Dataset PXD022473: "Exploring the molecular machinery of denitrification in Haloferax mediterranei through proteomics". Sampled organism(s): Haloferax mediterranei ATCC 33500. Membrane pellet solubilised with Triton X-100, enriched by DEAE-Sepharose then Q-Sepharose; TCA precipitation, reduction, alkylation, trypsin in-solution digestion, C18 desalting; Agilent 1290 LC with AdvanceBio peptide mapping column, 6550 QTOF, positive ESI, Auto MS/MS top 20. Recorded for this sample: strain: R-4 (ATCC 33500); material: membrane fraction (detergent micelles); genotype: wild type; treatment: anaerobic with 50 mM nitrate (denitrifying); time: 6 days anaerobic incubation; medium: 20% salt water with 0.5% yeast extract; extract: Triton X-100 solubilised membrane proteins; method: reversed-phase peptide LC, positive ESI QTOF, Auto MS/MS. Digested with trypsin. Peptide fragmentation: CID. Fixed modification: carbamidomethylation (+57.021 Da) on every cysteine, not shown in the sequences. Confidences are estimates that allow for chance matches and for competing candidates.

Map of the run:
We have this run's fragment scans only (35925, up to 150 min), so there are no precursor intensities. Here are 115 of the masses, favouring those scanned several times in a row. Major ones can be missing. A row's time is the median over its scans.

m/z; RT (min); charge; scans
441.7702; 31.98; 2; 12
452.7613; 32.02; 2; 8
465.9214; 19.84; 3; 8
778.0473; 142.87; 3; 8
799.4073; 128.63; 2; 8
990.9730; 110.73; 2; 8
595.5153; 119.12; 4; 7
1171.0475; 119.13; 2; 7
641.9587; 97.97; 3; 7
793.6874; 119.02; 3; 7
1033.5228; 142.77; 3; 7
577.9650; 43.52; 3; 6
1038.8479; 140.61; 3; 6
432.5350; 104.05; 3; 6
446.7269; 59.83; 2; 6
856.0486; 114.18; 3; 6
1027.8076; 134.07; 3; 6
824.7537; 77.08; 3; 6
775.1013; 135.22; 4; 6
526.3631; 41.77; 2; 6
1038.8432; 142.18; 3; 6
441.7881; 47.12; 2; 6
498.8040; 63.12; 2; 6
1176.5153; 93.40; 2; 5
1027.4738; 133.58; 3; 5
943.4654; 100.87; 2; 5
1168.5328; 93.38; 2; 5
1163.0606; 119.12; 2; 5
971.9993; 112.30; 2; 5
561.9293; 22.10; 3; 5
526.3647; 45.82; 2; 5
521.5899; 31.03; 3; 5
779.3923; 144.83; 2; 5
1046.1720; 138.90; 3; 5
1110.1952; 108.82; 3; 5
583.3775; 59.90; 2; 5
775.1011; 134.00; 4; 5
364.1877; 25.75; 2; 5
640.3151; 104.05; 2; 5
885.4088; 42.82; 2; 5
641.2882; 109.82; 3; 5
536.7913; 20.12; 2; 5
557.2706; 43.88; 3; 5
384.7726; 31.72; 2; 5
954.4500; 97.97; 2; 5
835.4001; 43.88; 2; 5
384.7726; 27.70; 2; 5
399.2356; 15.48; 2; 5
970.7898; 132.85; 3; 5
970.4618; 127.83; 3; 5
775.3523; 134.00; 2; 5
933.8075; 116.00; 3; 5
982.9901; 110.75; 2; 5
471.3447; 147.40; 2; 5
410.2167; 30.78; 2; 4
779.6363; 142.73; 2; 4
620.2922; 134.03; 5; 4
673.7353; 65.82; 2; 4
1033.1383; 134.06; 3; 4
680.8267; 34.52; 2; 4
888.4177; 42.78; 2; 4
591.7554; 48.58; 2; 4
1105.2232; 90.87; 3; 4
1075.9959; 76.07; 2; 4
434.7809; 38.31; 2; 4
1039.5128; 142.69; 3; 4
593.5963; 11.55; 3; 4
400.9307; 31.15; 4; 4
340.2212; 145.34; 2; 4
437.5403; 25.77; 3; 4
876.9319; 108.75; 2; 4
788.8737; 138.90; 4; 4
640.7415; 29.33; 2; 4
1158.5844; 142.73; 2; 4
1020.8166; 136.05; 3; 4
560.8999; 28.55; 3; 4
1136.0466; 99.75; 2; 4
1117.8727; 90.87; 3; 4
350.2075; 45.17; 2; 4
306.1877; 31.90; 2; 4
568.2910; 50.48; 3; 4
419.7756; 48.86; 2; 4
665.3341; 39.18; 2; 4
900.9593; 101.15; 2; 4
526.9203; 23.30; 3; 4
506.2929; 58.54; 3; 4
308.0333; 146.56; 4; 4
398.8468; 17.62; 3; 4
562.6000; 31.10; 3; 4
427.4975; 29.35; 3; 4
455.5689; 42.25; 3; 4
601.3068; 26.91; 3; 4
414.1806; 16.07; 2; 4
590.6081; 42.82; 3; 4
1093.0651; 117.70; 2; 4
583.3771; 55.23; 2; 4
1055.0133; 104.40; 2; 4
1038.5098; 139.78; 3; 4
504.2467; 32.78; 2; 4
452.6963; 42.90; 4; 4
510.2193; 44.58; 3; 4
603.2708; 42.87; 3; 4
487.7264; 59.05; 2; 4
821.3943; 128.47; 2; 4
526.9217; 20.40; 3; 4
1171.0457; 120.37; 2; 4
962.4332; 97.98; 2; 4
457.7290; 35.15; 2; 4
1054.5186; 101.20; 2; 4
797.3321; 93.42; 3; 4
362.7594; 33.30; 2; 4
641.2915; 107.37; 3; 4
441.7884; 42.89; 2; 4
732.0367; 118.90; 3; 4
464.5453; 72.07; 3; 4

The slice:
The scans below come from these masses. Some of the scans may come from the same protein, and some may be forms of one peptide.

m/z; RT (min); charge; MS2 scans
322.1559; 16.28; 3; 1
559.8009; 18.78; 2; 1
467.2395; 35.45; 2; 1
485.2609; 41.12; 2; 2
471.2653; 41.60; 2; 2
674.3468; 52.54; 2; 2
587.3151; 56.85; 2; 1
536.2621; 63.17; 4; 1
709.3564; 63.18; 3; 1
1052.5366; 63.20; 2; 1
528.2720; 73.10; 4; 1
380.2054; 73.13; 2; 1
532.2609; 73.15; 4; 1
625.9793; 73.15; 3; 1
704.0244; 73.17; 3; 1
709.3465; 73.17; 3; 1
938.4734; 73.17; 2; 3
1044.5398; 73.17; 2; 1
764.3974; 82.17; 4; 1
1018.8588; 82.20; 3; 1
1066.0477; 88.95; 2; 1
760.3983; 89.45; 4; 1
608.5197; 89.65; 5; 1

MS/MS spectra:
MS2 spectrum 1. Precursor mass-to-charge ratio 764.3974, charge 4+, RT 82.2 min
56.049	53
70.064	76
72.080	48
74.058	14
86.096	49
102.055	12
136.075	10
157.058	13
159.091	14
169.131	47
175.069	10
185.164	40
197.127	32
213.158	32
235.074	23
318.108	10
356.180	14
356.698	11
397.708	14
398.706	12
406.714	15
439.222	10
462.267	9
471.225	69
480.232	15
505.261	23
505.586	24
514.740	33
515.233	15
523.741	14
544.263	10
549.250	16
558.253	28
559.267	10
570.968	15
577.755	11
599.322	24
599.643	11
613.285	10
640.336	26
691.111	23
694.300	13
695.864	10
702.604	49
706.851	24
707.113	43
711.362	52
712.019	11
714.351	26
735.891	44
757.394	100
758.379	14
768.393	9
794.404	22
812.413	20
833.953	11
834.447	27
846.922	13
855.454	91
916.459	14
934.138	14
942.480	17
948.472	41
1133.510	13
Candidates: unidentified

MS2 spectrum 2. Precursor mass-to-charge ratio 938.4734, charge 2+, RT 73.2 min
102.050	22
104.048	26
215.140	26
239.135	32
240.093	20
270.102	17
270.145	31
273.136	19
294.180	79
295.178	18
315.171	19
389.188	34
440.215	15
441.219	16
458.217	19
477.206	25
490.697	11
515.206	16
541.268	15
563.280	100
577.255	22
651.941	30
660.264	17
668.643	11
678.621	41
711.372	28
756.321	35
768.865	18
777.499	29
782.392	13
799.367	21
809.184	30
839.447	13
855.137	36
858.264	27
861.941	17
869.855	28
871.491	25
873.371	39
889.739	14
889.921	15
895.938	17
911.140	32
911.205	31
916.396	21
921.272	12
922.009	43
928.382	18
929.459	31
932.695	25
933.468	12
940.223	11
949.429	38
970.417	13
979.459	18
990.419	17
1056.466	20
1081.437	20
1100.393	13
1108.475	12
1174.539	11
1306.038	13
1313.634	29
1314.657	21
Candidates: none found

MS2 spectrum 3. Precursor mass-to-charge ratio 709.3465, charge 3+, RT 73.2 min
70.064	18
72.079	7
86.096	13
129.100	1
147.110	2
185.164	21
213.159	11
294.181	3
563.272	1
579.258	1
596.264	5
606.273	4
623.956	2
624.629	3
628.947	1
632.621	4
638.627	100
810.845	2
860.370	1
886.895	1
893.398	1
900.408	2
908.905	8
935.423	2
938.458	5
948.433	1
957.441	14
Candidates: {"LVPPGSTTVATMSSPVPGDFK with a calcium ion in place of two protons (+37.947 Da); the site is not settled": "weak"}
Protein: Copper-containing nitrite reductase (aniA, I3R6L2), if the peptide is right
Assignments: 294.181 -> y2; 860.370 -> y17^2; 908.905 -> y18^2; 606.273 -> y18^3; 957.441 -> y19^2; 638.627 -> y19^3; 213.159 -> b2; 948.433 -> y19-18^2; 185.164 -> a2; 70.064 -> immonium P; 72.079 -> immonium V; 86.096 -> immonium L/I

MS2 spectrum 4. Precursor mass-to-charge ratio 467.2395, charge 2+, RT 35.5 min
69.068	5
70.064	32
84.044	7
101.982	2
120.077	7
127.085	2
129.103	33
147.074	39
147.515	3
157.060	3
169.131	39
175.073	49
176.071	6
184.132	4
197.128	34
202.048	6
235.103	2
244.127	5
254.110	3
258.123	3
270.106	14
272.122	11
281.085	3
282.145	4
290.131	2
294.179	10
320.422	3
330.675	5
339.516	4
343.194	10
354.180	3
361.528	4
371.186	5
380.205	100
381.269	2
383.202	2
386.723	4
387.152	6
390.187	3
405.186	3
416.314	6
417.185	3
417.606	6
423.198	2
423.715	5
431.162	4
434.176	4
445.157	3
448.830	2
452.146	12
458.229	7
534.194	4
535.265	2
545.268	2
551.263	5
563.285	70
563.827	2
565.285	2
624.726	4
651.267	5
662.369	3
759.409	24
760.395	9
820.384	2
Candidates: {"SSPVPGDFK": "strong"}
Protein: Copper-containing nitrite reductase (aniA, I3R6L2)
Assignments: 294.179 -> y2; 563.285 -> y5; 282.145 -> y5^2; 759.409 -> y7; 380.205 -> y7^2; 423.715 -> y8^2; 175.073 -> b2; 272.122 -> b3; 371.186 -> b4; 129.103 -> y1-18; 545.268 -> y5-18; 157.060 -> b2-18; 254.110 -> b3-18; 147.074 -> a2; 244.127 -> a3; 458.229 -> p-18^2; 197.128 -> internal PV; 270.106 -> internal PGD; 70.064 -> immonium P

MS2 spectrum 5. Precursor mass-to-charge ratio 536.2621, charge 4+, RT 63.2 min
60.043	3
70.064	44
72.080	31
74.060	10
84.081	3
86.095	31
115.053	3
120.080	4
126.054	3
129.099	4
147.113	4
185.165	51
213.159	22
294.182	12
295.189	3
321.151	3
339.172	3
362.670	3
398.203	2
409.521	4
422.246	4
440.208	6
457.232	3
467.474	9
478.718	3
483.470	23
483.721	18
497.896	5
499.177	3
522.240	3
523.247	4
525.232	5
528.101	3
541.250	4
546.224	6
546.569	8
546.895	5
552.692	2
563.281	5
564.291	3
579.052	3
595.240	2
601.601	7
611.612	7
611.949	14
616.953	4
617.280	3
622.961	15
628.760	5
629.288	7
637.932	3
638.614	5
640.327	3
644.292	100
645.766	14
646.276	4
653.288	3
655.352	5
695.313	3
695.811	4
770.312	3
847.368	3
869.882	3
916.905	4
Candidates: unknown

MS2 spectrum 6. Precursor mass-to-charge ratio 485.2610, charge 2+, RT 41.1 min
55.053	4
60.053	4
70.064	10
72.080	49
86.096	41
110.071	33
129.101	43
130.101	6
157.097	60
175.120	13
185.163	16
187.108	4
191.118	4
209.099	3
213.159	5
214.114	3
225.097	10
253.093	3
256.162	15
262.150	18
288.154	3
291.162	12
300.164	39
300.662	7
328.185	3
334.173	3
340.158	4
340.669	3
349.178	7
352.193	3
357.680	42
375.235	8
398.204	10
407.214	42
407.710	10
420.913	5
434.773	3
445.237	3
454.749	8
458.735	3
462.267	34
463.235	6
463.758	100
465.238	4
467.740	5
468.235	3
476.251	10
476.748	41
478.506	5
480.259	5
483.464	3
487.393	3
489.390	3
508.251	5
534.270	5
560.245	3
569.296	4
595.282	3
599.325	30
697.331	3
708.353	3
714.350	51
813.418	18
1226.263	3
Candidates: {"[Carbamyl]-LVDHSLSR": "strong"}
Protein: Copper-containing nitrite reductase (aniA, I3R6L2)
Assignments: 175.120 -> y1; 262.150 -> y2; 375.235 -> y3; 462.267 -> y4; 599.325 -> y5; 300.164 -> y5^2; 714.350 -> y6; 357.680 -> y6^2; 813.418 -> y7; 407.214 -> y7^2; 157.097 -> b1; 256.162 -> b2; 508.251 -> b4; 595.282 -> b5; 398.204 -> b7^2; 445.237 -> y4-17; 291.162 -> y5-18^2; 697.331 -> y6-17; 129.101 -> a1; 480.259 -> a4; 476.251 -> p-18^2; 476.748 -> p-17^2; 225.097 -> internal HS; 253.093 -> internal DH; 288.154 -> internal SLS; 72.080 -> immonium V; 86.096 -> immonium L/I; 110.071 -> immonium H

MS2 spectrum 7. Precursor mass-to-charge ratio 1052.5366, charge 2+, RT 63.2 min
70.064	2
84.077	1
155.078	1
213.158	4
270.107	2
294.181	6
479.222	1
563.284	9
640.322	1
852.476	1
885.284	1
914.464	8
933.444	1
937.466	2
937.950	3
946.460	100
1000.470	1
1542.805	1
Candidates: {"LVPPGSTTVATM[Oxidation]SSPVPGDFK": "weak"}
Protein: Copper-containing nitrite reductase (aniA, I3R6L2), if the peptide is right
Assignments: 294.181 -> y2; 563.284 -> y5; 946.460 -> y19^2; 213.158 -> b2; 852.476 -> b9; 914.464 -> y19-64^2; 937.466 -> y19-18^2; 937.950 -> y19-17^2; 270.107 -> internal PGD; 70.064 -> immonium P

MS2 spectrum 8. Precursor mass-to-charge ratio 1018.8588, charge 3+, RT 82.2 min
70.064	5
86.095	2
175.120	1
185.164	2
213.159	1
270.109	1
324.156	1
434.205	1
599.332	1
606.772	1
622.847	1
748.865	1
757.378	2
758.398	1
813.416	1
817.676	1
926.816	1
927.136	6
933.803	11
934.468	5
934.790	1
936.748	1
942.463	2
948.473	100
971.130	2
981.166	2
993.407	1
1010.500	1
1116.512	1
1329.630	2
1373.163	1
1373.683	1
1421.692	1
Candidates: {"LVPPGSTTVATM[Oxidation]SSPVPGDFK[Carbamyl]LVDHSLSR": "very weak"}
Protein: Copper-containing nitrite reductase (aniA, I3R6L2), if the peptide is right
Assignments: 175.120 -> y1; 599.332 -> y5; 813.416 -> y7; 622.847 -> y10^2; 757.378 -> y13^2; 1373.163 -> y26^2; 1421.692 -> y27^2; 213.159 -> b2; 748.865 -> y13-17^2; 185.164 -> a2; 70.064 -> immonium P; 86.095 -> immonium L/I

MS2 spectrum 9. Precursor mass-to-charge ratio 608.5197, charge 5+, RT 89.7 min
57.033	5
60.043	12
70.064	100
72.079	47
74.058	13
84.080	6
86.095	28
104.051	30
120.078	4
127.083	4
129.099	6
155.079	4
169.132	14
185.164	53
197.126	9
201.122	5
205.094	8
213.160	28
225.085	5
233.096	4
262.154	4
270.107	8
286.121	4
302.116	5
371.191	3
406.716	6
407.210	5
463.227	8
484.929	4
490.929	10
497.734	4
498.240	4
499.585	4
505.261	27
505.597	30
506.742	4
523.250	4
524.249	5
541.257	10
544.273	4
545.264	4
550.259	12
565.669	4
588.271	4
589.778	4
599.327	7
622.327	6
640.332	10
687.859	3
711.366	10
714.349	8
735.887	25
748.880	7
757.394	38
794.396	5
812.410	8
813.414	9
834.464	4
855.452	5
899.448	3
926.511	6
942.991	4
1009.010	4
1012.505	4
Candidates: {"LVPPGSTTVATMSSPVPGDFK[Carbamyl]LVDHSLSR": "very weak"}
Protein: Copper-containing nitrite reductase (aniA, I3R6L2), if the peptide is right
Assignments: 262.154 -> y2; 599.327 -> y5; 714.349 -> y6; 813.414 -> y7; 407.210 -> y7^2; 926.511 -> y8; 757.394 -> y13^2; 505.261 -> y13^3; 855.452 -> y15^2; 213.160 -> b2; 748.880 -> y13-17^2; 834.464 -> b9-18; 185.164 -> a2; 169.132 -> internal VP-28; 197.126 -> internal VP; 201.122 -> internal TV; 233.096 -> internal TM; 270.107 -> internal PGD; 371.191 -> internal SSPV; 60.043 -> immonium S; 70.064 -> immonium P; 72.079 -> immonium V; 86.095 -> immonium L/I; 104.051 -> immonium M; 120.078 -> immonium F; 505.597 -> y13^3 13C

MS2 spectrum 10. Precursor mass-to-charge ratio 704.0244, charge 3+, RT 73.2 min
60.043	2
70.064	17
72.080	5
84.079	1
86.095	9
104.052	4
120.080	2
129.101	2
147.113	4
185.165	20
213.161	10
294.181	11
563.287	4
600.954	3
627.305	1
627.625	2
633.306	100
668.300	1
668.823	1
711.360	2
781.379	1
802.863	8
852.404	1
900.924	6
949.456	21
Candidates: {"LVPPGSTTVATMSSPVPGDFK and a sodium ion in place of a proton (+21.982 Da), position not fixed by the fragments": "weak"}
Protein: Copper-containing nitrite reductase (aniA, I3R6L2), if the peptide is right
Assignments: 147.113 -> y1; 294.181 -> y2; 852.404 -> y17^2; 900.924 -> y18^2; 600.954 -> y18^3; 949.456 -> y19^2; 633.306 -> y19^3; 213.161 -> b2; 129.101 -> y1-18; 185.165 -> a2; 70.064 -> immonium P; 72.080 -> immonium V; 86.095 -> immonium L/I; 104.052 -> immonium M; 120.080 -> immonium F

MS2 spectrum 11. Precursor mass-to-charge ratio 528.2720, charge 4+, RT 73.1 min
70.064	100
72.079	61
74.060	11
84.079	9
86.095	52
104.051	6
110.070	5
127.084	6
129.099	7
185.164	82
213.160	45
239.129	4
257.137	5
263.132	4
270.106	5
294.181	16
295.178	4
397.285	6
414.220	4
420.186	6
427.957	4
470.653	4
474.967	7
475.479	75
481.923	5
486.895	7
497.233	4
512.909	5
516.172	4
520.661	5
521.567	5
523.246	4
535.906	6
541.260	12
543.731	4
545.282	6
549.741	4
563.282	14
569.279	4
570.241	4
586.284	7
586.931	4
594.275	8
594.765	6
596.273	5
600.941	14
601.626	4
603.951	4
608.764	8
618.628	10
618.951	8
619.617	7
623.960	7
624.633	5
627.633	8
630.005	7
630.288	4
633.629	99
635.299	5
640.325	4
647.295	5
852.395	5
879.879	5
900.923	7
Candidates: unassigned

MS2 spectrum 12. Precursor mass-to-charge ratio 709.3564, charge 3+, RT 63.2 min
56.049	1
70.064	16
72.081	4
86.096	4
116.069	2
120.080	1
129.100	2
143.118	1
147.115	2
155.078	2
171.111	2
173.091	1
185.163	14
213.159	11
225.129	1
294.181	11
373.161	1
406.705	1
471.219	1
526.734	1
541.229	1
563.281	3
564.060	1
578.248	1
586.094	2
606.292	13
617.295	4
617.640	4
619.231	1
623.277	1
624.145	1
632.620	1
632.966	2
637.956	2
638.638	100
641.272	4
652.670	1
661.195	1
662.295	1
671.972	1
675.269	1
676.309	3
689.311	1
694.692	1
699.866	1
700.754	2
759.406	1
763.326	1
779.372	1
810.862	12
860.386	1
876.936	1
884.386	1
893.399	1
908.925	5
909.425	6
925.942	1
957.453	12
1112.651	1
Candidates: unknown

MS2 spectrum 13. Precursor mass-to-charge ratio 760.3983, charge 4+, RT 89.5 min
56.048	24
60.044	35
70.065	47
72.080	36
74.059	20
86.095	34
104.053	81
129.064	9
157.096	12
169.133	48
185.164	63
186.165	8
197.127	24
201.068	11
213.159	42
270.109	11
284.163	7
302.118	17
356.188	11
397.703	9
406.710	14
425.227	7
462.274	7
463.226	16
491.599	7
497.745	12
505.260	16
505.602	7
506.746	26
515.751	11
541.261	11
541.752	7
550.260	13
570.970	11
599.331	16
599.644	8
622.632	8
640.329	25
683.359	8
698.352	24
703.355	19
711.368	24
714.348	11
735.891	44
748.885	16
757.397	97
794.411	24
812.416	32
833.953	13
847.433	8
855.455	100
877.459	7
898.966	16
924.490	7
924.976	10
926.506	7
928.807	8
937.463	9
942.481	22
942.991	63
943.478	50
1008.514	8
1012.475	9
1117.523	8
Candidates: no confident match

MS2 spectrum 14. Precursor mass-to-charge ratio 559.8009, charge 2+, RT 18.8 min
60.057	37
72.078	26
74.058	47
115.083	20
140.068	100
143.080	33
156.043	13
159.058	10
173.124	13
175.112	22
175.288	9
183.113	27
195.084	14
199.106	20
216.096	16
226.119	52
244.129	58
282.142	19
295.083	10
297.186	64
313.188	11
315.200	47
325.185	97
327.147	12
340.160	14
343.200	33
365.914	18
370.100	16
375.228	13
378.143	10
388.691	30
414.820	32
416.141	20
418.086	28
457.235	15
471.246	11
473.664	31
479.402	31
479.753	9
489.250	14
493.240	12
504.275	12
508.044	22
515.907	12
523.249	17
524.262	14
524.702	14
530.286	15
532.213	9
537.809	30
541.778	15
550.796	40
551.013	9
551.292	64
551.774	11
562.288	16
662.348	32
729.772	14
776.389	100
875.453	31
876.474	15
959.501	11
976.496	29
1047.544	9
Candidates: {"AATVNTGETVR": "strong"}
Protein: Copper-containing nitrite reductase (aniA, I3R6L2)
Assignments: 375.228 -> y3; 504.275 -> y4; 662.348 -> y6; 776.389 -> y7; 388.691 -> y7^2; 875.453 -> y8; 976.496 -> y9; 1047.544 -> y10; 524.262 -> y10^2; 143.080 -> b2; 244.129 -> b3; 343.200 -> b4; 457.235 -> b5; 479.753 -> y9-18^2; 226.119 -> b3-18; 325.185 -> b4-18; 315.200 -> a4; 550.796 -> p-18^2; 72.078 -> immonium V; 74.058 -> immonium T

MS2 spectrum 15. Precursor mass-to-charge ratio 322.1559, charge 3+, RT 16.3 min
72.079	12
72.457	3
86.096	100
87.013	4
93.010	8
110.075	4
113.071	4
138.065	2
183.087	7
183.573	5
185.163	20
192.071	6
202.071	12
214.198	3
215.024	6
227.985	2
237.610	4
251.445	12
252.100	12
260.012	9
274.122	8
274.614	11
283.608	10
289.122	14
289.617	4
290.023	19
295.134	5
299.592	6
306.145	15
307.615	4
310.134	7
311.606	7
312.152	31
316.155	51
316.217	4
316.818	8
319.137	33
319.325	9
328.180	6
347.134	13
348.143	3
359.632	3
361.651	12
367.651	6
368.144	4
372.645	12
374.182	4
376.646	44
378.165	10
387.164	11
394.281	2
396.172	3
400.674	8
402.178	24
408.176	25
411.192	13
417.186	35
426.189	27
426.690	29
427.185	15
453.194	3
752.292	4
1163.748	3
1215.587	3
Candidates: unassigned

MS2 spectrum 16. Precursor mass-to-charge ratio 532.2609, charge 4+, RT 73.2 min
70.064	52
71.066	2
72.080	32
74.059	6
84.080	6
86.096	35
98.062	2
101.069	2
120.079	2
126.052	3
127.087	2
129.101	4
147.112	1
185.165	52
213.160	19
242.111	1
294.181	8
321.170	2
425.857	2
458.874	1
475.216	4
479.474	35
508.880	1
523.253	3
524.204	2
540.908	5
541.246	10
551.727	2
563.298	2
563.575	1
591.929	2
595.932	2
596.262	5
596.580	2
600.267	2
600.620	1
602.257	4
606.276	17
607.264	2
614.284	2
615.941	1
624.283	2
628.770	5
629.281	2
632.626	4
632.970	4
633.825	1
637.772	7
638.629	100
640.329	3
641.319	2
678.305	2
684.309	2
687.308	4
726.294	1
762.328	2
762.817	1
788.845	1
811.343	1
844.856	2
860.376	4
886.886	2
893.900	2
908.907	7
Candidates: {"LVPPGSTTVATMSSPVPGDFK, carrying a calcium ion in place of two protons (+37.947 Da) at an undetermined site": "weak"}
Protein: Copper-containing nitrite reductase (aniA, I3R6L2), if the peptide is right
Assignments: 147.112 -> y1; 74.059 -> y1^2; 294.181 -> y2; 551.727 -> y10^2; 602.257 -> y11^2; 637.772 -> y12^2; 687.308 -> y13^2; 860.376 -> y17^2; 908.907 -> y18^2; 213.160 -> b2; 129.101 -> y1-18; 628.770 -> y12-18^2; 678.305 -> y13-18^2; 185.165 -> a2; 242.111 -> internal PGS; 70.064 -> immonium P; 72.080 -> immonium V; 84.080 -> immonium K-17; 86.096 -> immonium L/I; 120.079 -> immonium F; 71.066 -> immonium P 13C

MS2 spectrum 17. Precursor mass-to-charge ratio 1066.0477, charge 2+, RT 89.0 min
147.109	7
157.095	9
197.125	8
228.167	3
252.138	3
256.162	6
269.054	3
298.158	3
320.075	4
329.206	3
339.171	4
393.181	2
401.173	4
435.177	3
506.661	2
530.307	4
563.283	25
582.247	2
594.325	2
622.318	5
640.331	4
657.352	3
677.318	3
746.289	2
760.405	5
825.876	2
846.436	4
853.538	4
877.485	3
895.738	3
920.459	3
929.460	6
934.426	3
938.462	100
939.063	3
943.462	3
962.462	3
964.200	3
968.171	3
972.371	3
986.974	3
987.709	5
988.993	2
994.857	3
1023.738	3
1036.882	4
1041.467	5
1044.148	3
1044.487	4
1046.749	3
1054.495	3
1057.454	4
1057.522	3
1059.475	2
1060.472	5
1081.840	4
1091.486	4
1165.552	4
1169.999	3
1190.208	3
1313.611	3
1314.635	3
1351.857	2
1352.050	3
Candidates: {"[Carbamyl]-LVPPGSTTVATMSSPVPGDFK": "weak"}
Protein: Copper-containing nitrite reductase (aniA, I3R6L2), if the peptide is right
Assignments: 563.283 -> y5; 846.436 -> y8; 1165.552 -> y11; 938.462 -> y19^2; 157.095 -> b1; 256.162 -> b2; 594.325 -> b6; 929.460 -> y19-18^2; 877.485 -> b9-18; 1057.522 -> p-17^2

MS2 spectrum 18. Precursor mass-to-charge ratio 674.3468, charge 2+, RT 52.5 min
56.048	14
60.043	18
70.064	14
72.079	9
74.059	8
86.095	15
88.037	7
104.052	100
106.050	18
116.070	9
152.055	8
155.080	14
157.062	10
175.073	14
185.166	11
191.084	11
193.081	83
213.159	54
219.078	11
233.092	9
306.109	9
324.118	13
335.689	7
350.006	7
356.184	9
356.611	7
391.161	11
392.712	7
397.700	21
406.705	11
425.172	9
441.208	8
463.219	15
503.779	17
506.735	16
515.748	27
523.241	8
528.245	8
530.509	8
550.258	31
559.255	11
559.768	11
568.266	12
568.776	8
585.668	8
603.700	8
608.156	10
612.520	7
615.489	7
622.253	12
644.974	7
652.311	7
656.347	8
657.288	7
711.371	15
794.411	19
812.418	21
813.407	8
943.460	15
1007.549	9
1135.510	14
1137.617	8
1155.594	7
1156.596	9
Candidates: {"LVPPGSTTVATMSS": "moderate"}
Protein: Copper-containing nitrite reductase (aniA, I3R6L2), if the peptide is right
Assignments: 106.050 -> y1; 193.081 -> y2; 324.118 -> y3; 425.172 -> y4; 1135.510 -> y12; 213.159 -> b2; 1155.594 -> b12; 88.037 -> y1-18; 175.073 -> y2-18; 306.109 -> y3-18; 1137.617 -> b12-18; 185.166 -> a2; 155.080 -> internal PG; 191.084 -> internal MS-28; 219.078 -> internal MS; 233.092 -> internal TM; 391.161 -> internal ATMS; 60.043 -> immonium S; 70.064 -> immonium P; 72.079 -> immonium V; 74.059 -> immonium T; 86.095 -> immonium L/I; 104.052 -> immonium M; 1156.596 -> b12 13C

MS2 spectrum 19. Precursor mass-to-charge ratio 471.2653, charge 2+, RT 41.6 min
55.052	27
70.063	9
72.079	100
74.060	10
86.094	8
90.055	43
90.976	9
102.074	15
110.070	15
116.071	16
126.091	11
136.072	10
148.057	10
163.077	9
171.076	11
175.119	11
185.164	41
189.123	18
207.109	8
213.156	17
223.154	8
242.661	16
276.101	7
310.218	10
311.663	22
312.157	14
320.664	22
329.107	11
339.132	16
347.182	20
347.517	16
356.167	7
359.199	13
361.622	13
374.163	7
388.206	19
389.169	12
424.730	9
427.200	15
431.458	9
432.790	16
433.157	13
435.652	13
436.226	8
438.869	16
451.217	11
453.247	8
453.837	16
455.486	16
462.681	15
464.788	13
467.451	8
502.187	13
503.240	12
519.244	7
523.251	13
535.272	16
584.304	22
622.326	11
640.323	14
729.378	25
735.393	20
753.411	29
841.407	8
Candidates: {"LVPPGSTTVA": "strong"}
Protein: Copper-containing nitrite reductase (aniA, I3R6L2)
Assignments: 90.055 -> y1; 189.123 -> y2; 535.272 -> y6; 729.378 -> y8; 213.156 -> b2; 310.218 -> b3; 753.411 -> b8; 735.393 -> b8-18; 185.164 -> a2; 70.063 -> immonium P; 72.079 -> immonium V; 74.060 -> immonium T; 86.094 -> immonium L/I

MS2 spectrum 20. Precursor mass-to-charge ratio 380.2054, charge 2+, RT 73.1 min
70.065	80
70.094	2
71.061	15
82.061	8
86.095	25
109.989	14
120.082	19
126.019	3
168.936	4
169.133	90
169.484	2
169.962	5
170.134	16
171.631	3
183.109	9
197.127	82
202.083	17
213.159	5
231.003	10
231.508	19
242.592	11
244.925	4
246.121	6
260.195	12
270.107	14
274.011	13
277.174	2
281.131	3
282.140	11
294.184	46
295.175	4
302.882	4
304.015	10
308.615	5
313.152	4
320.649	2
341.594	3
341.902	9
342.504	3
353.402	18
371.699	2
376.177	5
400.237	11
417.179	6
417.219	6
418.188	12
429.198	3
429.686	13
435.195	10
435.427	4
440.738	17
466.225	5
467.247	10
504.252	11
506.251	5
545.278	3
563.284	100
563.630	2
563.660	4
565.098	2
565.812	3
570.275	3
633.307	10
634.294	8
Candidates: {"PVPGDFK": "weak"}
Protein: Copper-containing nitrite reductase (aniA, I3R6L2), if the peptide is right
Assignments: 563.284 -> y5; 282.140 -> y5^2; 197.127 -> b2; 294.184 -> b3; 466.225 -> b5; 545.278 -> y5-18; 169.133 -> a2; 371.699 -> p-17^2; 270.107 -> internal PGD; 70.065 -> immonium P; 120.082 -> immonium F

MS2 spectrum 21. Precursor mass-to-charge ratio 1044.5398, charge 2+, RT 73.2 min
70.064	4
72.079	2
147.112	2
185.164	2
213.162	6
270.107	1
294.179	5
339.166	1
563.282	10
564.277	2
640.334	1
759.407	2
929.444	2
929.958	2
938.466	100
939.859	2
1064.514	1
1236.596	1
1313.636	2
Against scan 4, the neutral mass is about 1154.60 Da heavier. The peaks in common include that scan's y2, y5 and y7.
Candidates: {"LVPPGSTTVATMSSPVPGDFK": "strong"}
Protein: Copper-containing nitrite reductase (aniA, I3R6L2)
Assignments: 147.112 -> y1; 294.179 -> y2; 563.282 -> y5; 759.407 -> y7; 1064.514 -> y10; 1236.596 -> y12; 938.466 -> y19^2; 213.162 -> b2; 929.444 -> y19-18^2; 929.958 -> y19-17^2; 185.164 -> a2; 270.107 -> internal PGD; 339.166 -> internal PPGS; 70.064 -> immonium P; 72.079 -> immonium V

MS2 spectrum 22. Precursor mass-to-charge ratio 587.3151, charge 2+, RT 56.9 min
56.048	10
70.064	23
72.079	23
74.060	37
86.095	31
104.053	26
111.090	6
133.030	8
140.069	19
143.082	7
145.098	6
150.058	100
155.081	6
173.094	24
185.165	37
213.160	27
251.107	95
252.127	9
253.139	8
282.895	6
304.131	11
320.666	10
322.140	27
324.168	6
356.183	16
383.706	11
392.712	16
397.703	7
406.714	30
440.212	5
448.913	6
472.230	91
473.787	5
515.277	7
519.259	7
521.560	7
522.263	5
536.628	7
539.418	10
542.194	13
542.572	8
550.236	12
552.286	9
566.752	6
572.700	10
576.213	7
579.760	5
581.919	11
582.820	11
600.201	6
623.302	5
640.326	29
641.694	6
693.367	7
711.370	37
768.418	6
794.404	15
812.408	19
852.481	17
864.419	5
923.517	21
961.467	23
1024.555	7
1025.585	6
Candidates: {"LVPPGSTTVATM": "very strong"}
Protein: Copper-containing nitrite reductase (aniA, I3R6L2)
Assignments: 150.058 -> y1; 251.107 -> y2; 322.140 -> y3; 522.263 -> y5; 623.302 -> y6; 864.419 -> y9; 961.467 -> y10; 213.160 -> b2; 852.481 -> b9; 923.517 -> b10; 1024.555 -> b11; 304.131 -> y3-18; 185.165 -> a2; 145.098 -> internal AT-28; 155.081 -> internal PG; 173.094 -> internal AT; 440.212 -> internal PPGST; 70.064 -> immonium P; 72.079 -> immonium V; 74.060 -> immonium T; 86.095 -> immonium L/I; 104.053 -> immonium M

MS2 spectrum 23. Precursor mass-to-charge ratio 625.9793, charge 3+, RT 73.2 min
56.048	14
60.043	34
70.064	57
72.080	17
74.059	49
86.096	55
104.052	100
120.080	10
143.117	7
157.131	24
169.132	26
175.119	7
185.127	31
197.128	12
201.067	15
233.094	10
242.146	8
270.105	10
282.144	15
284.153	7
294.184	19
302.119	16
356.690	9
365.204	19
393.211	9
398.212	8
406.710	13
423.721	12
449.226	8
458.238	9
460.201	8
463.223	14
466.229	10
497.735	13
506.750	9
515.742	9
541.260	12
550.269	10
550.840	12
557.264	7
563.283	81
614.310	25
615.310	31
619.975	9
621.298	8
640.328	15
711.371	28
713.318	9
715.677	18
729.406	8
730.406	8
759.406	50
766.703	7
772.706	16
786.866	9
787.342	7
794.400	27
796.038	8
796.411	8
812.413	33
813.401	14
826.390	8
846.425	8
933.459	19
Against scan 21, this peptide measures about 212.15 Da lighter. Shared peaks include that scan's y2, y5 and y7.
Candidates: {"PPGSTTVATMSSPVPGDFK": "very strong"}
Protein: Copper-containing nitrite reductase (aniA, I3R6L2)
Assignments: 74.059 -> y1^2; 294.184 -> y2; 466.229 -> y4; 563.283 -> y5; 282.144 -> y5^2; 759.406 -> y7; 846.425 -> y8; 423.721 -> y8^2; 933.459 -> y9; 541.260 -> b6; 640.328 -> b7; 711.371 -> b8; 812.413 -> b9; 458.238 -> y9-18^2; 794.400 -> b9-18; 619.975 -> p-18^3; 169.132 -> internal PV-28; 197.128 -> internal PV; 233.094 -> internal TM; 60.043 -> immonium S; 70.064 -> immonium P; 72.080 -> immonium V; 104.052 -> immonium M; 120.080 -> immonium F

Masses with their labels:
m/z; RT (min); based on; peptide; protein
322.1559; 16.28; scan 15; unknown; -
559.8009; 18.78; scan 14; AATVNTGETVR; aniA
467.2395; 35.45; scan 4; SSPVPGDFK; aniA
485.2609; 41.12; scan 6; [Carbamyl]-LVDHSLSR; aniA
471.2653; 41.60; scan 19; LVPPGSTTVA; aniA
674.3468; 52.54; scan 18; LVPPGSTTVATMSS (uncertain); aniA, if the peptide is right
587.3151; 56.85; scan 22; LVPPGSTTVATM; aniA
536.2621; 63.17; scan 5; unknown; -
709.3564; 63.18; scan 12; unknown; -
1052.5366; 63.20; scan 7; LVPPGSTTVATM[Oxidation]SSPVPGDFK (uncertain); aniA, if the peptide is right
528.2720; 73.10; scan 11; unknown; -
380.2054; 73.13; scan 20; PVPGDFK (only a guess); aniA, if the peptide is right
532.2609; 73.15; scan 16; LVPPGSTTVATMSSPVPGDFK + a calcium ion in place of two protons (+37.947 Da) (site open) (only a guess); aniA, if the peptide is right
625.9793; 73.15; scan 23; PPGSTTVATMSSPVPGDFK; aniA
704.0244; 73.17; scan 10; LVPPGSTTVATMSSPVPGDFK with a sodium ion in place of a proton (+21.982 Da); the site is not settled (only a guess); aniA, if the peptide is right
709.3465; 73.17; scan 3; LVPPGSTTVATMSSPVPGDFK, carrying a calcium ion in place of two protons (+37.947 Da) at an undetermined site (only a guess); aniA, if the peptide is right
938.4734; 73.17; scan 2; unknown; -
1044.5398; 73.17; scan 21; LVPPGSTTVATMSSPVPGDFK; aniA
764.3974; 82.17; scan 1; unknown; -
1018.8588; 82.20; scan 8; LVPPGSTTVATM[Oxidation]SSPVPGDFK[Carbamyl]LVDHSLSR (only a guess); aniA, if the peptide is right
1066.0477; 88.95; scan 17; [Carbamyl]-LVPPGSTTVATMSSPVPGDFK (only a guess); aniA, if the peptide is right
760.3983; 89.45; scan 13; unknown; -
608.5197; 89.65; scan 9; LVPPGSTTVATMSSPVPGDFK[Carbamyl]LVDHSLSR (only a guess); aniA, if the peptide is right

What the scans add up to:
- Scans 4, 6, 14, 19, 21, 22 and 23: 7 peptides of Copper-containing nitrite reductase (aniA, I3R6L2). These scans cover residues 253-263 and 305-333 of its 359 residues. Scans 3, 7, 8, 9, 10, 16, 17, 18 and 20 may belong here too.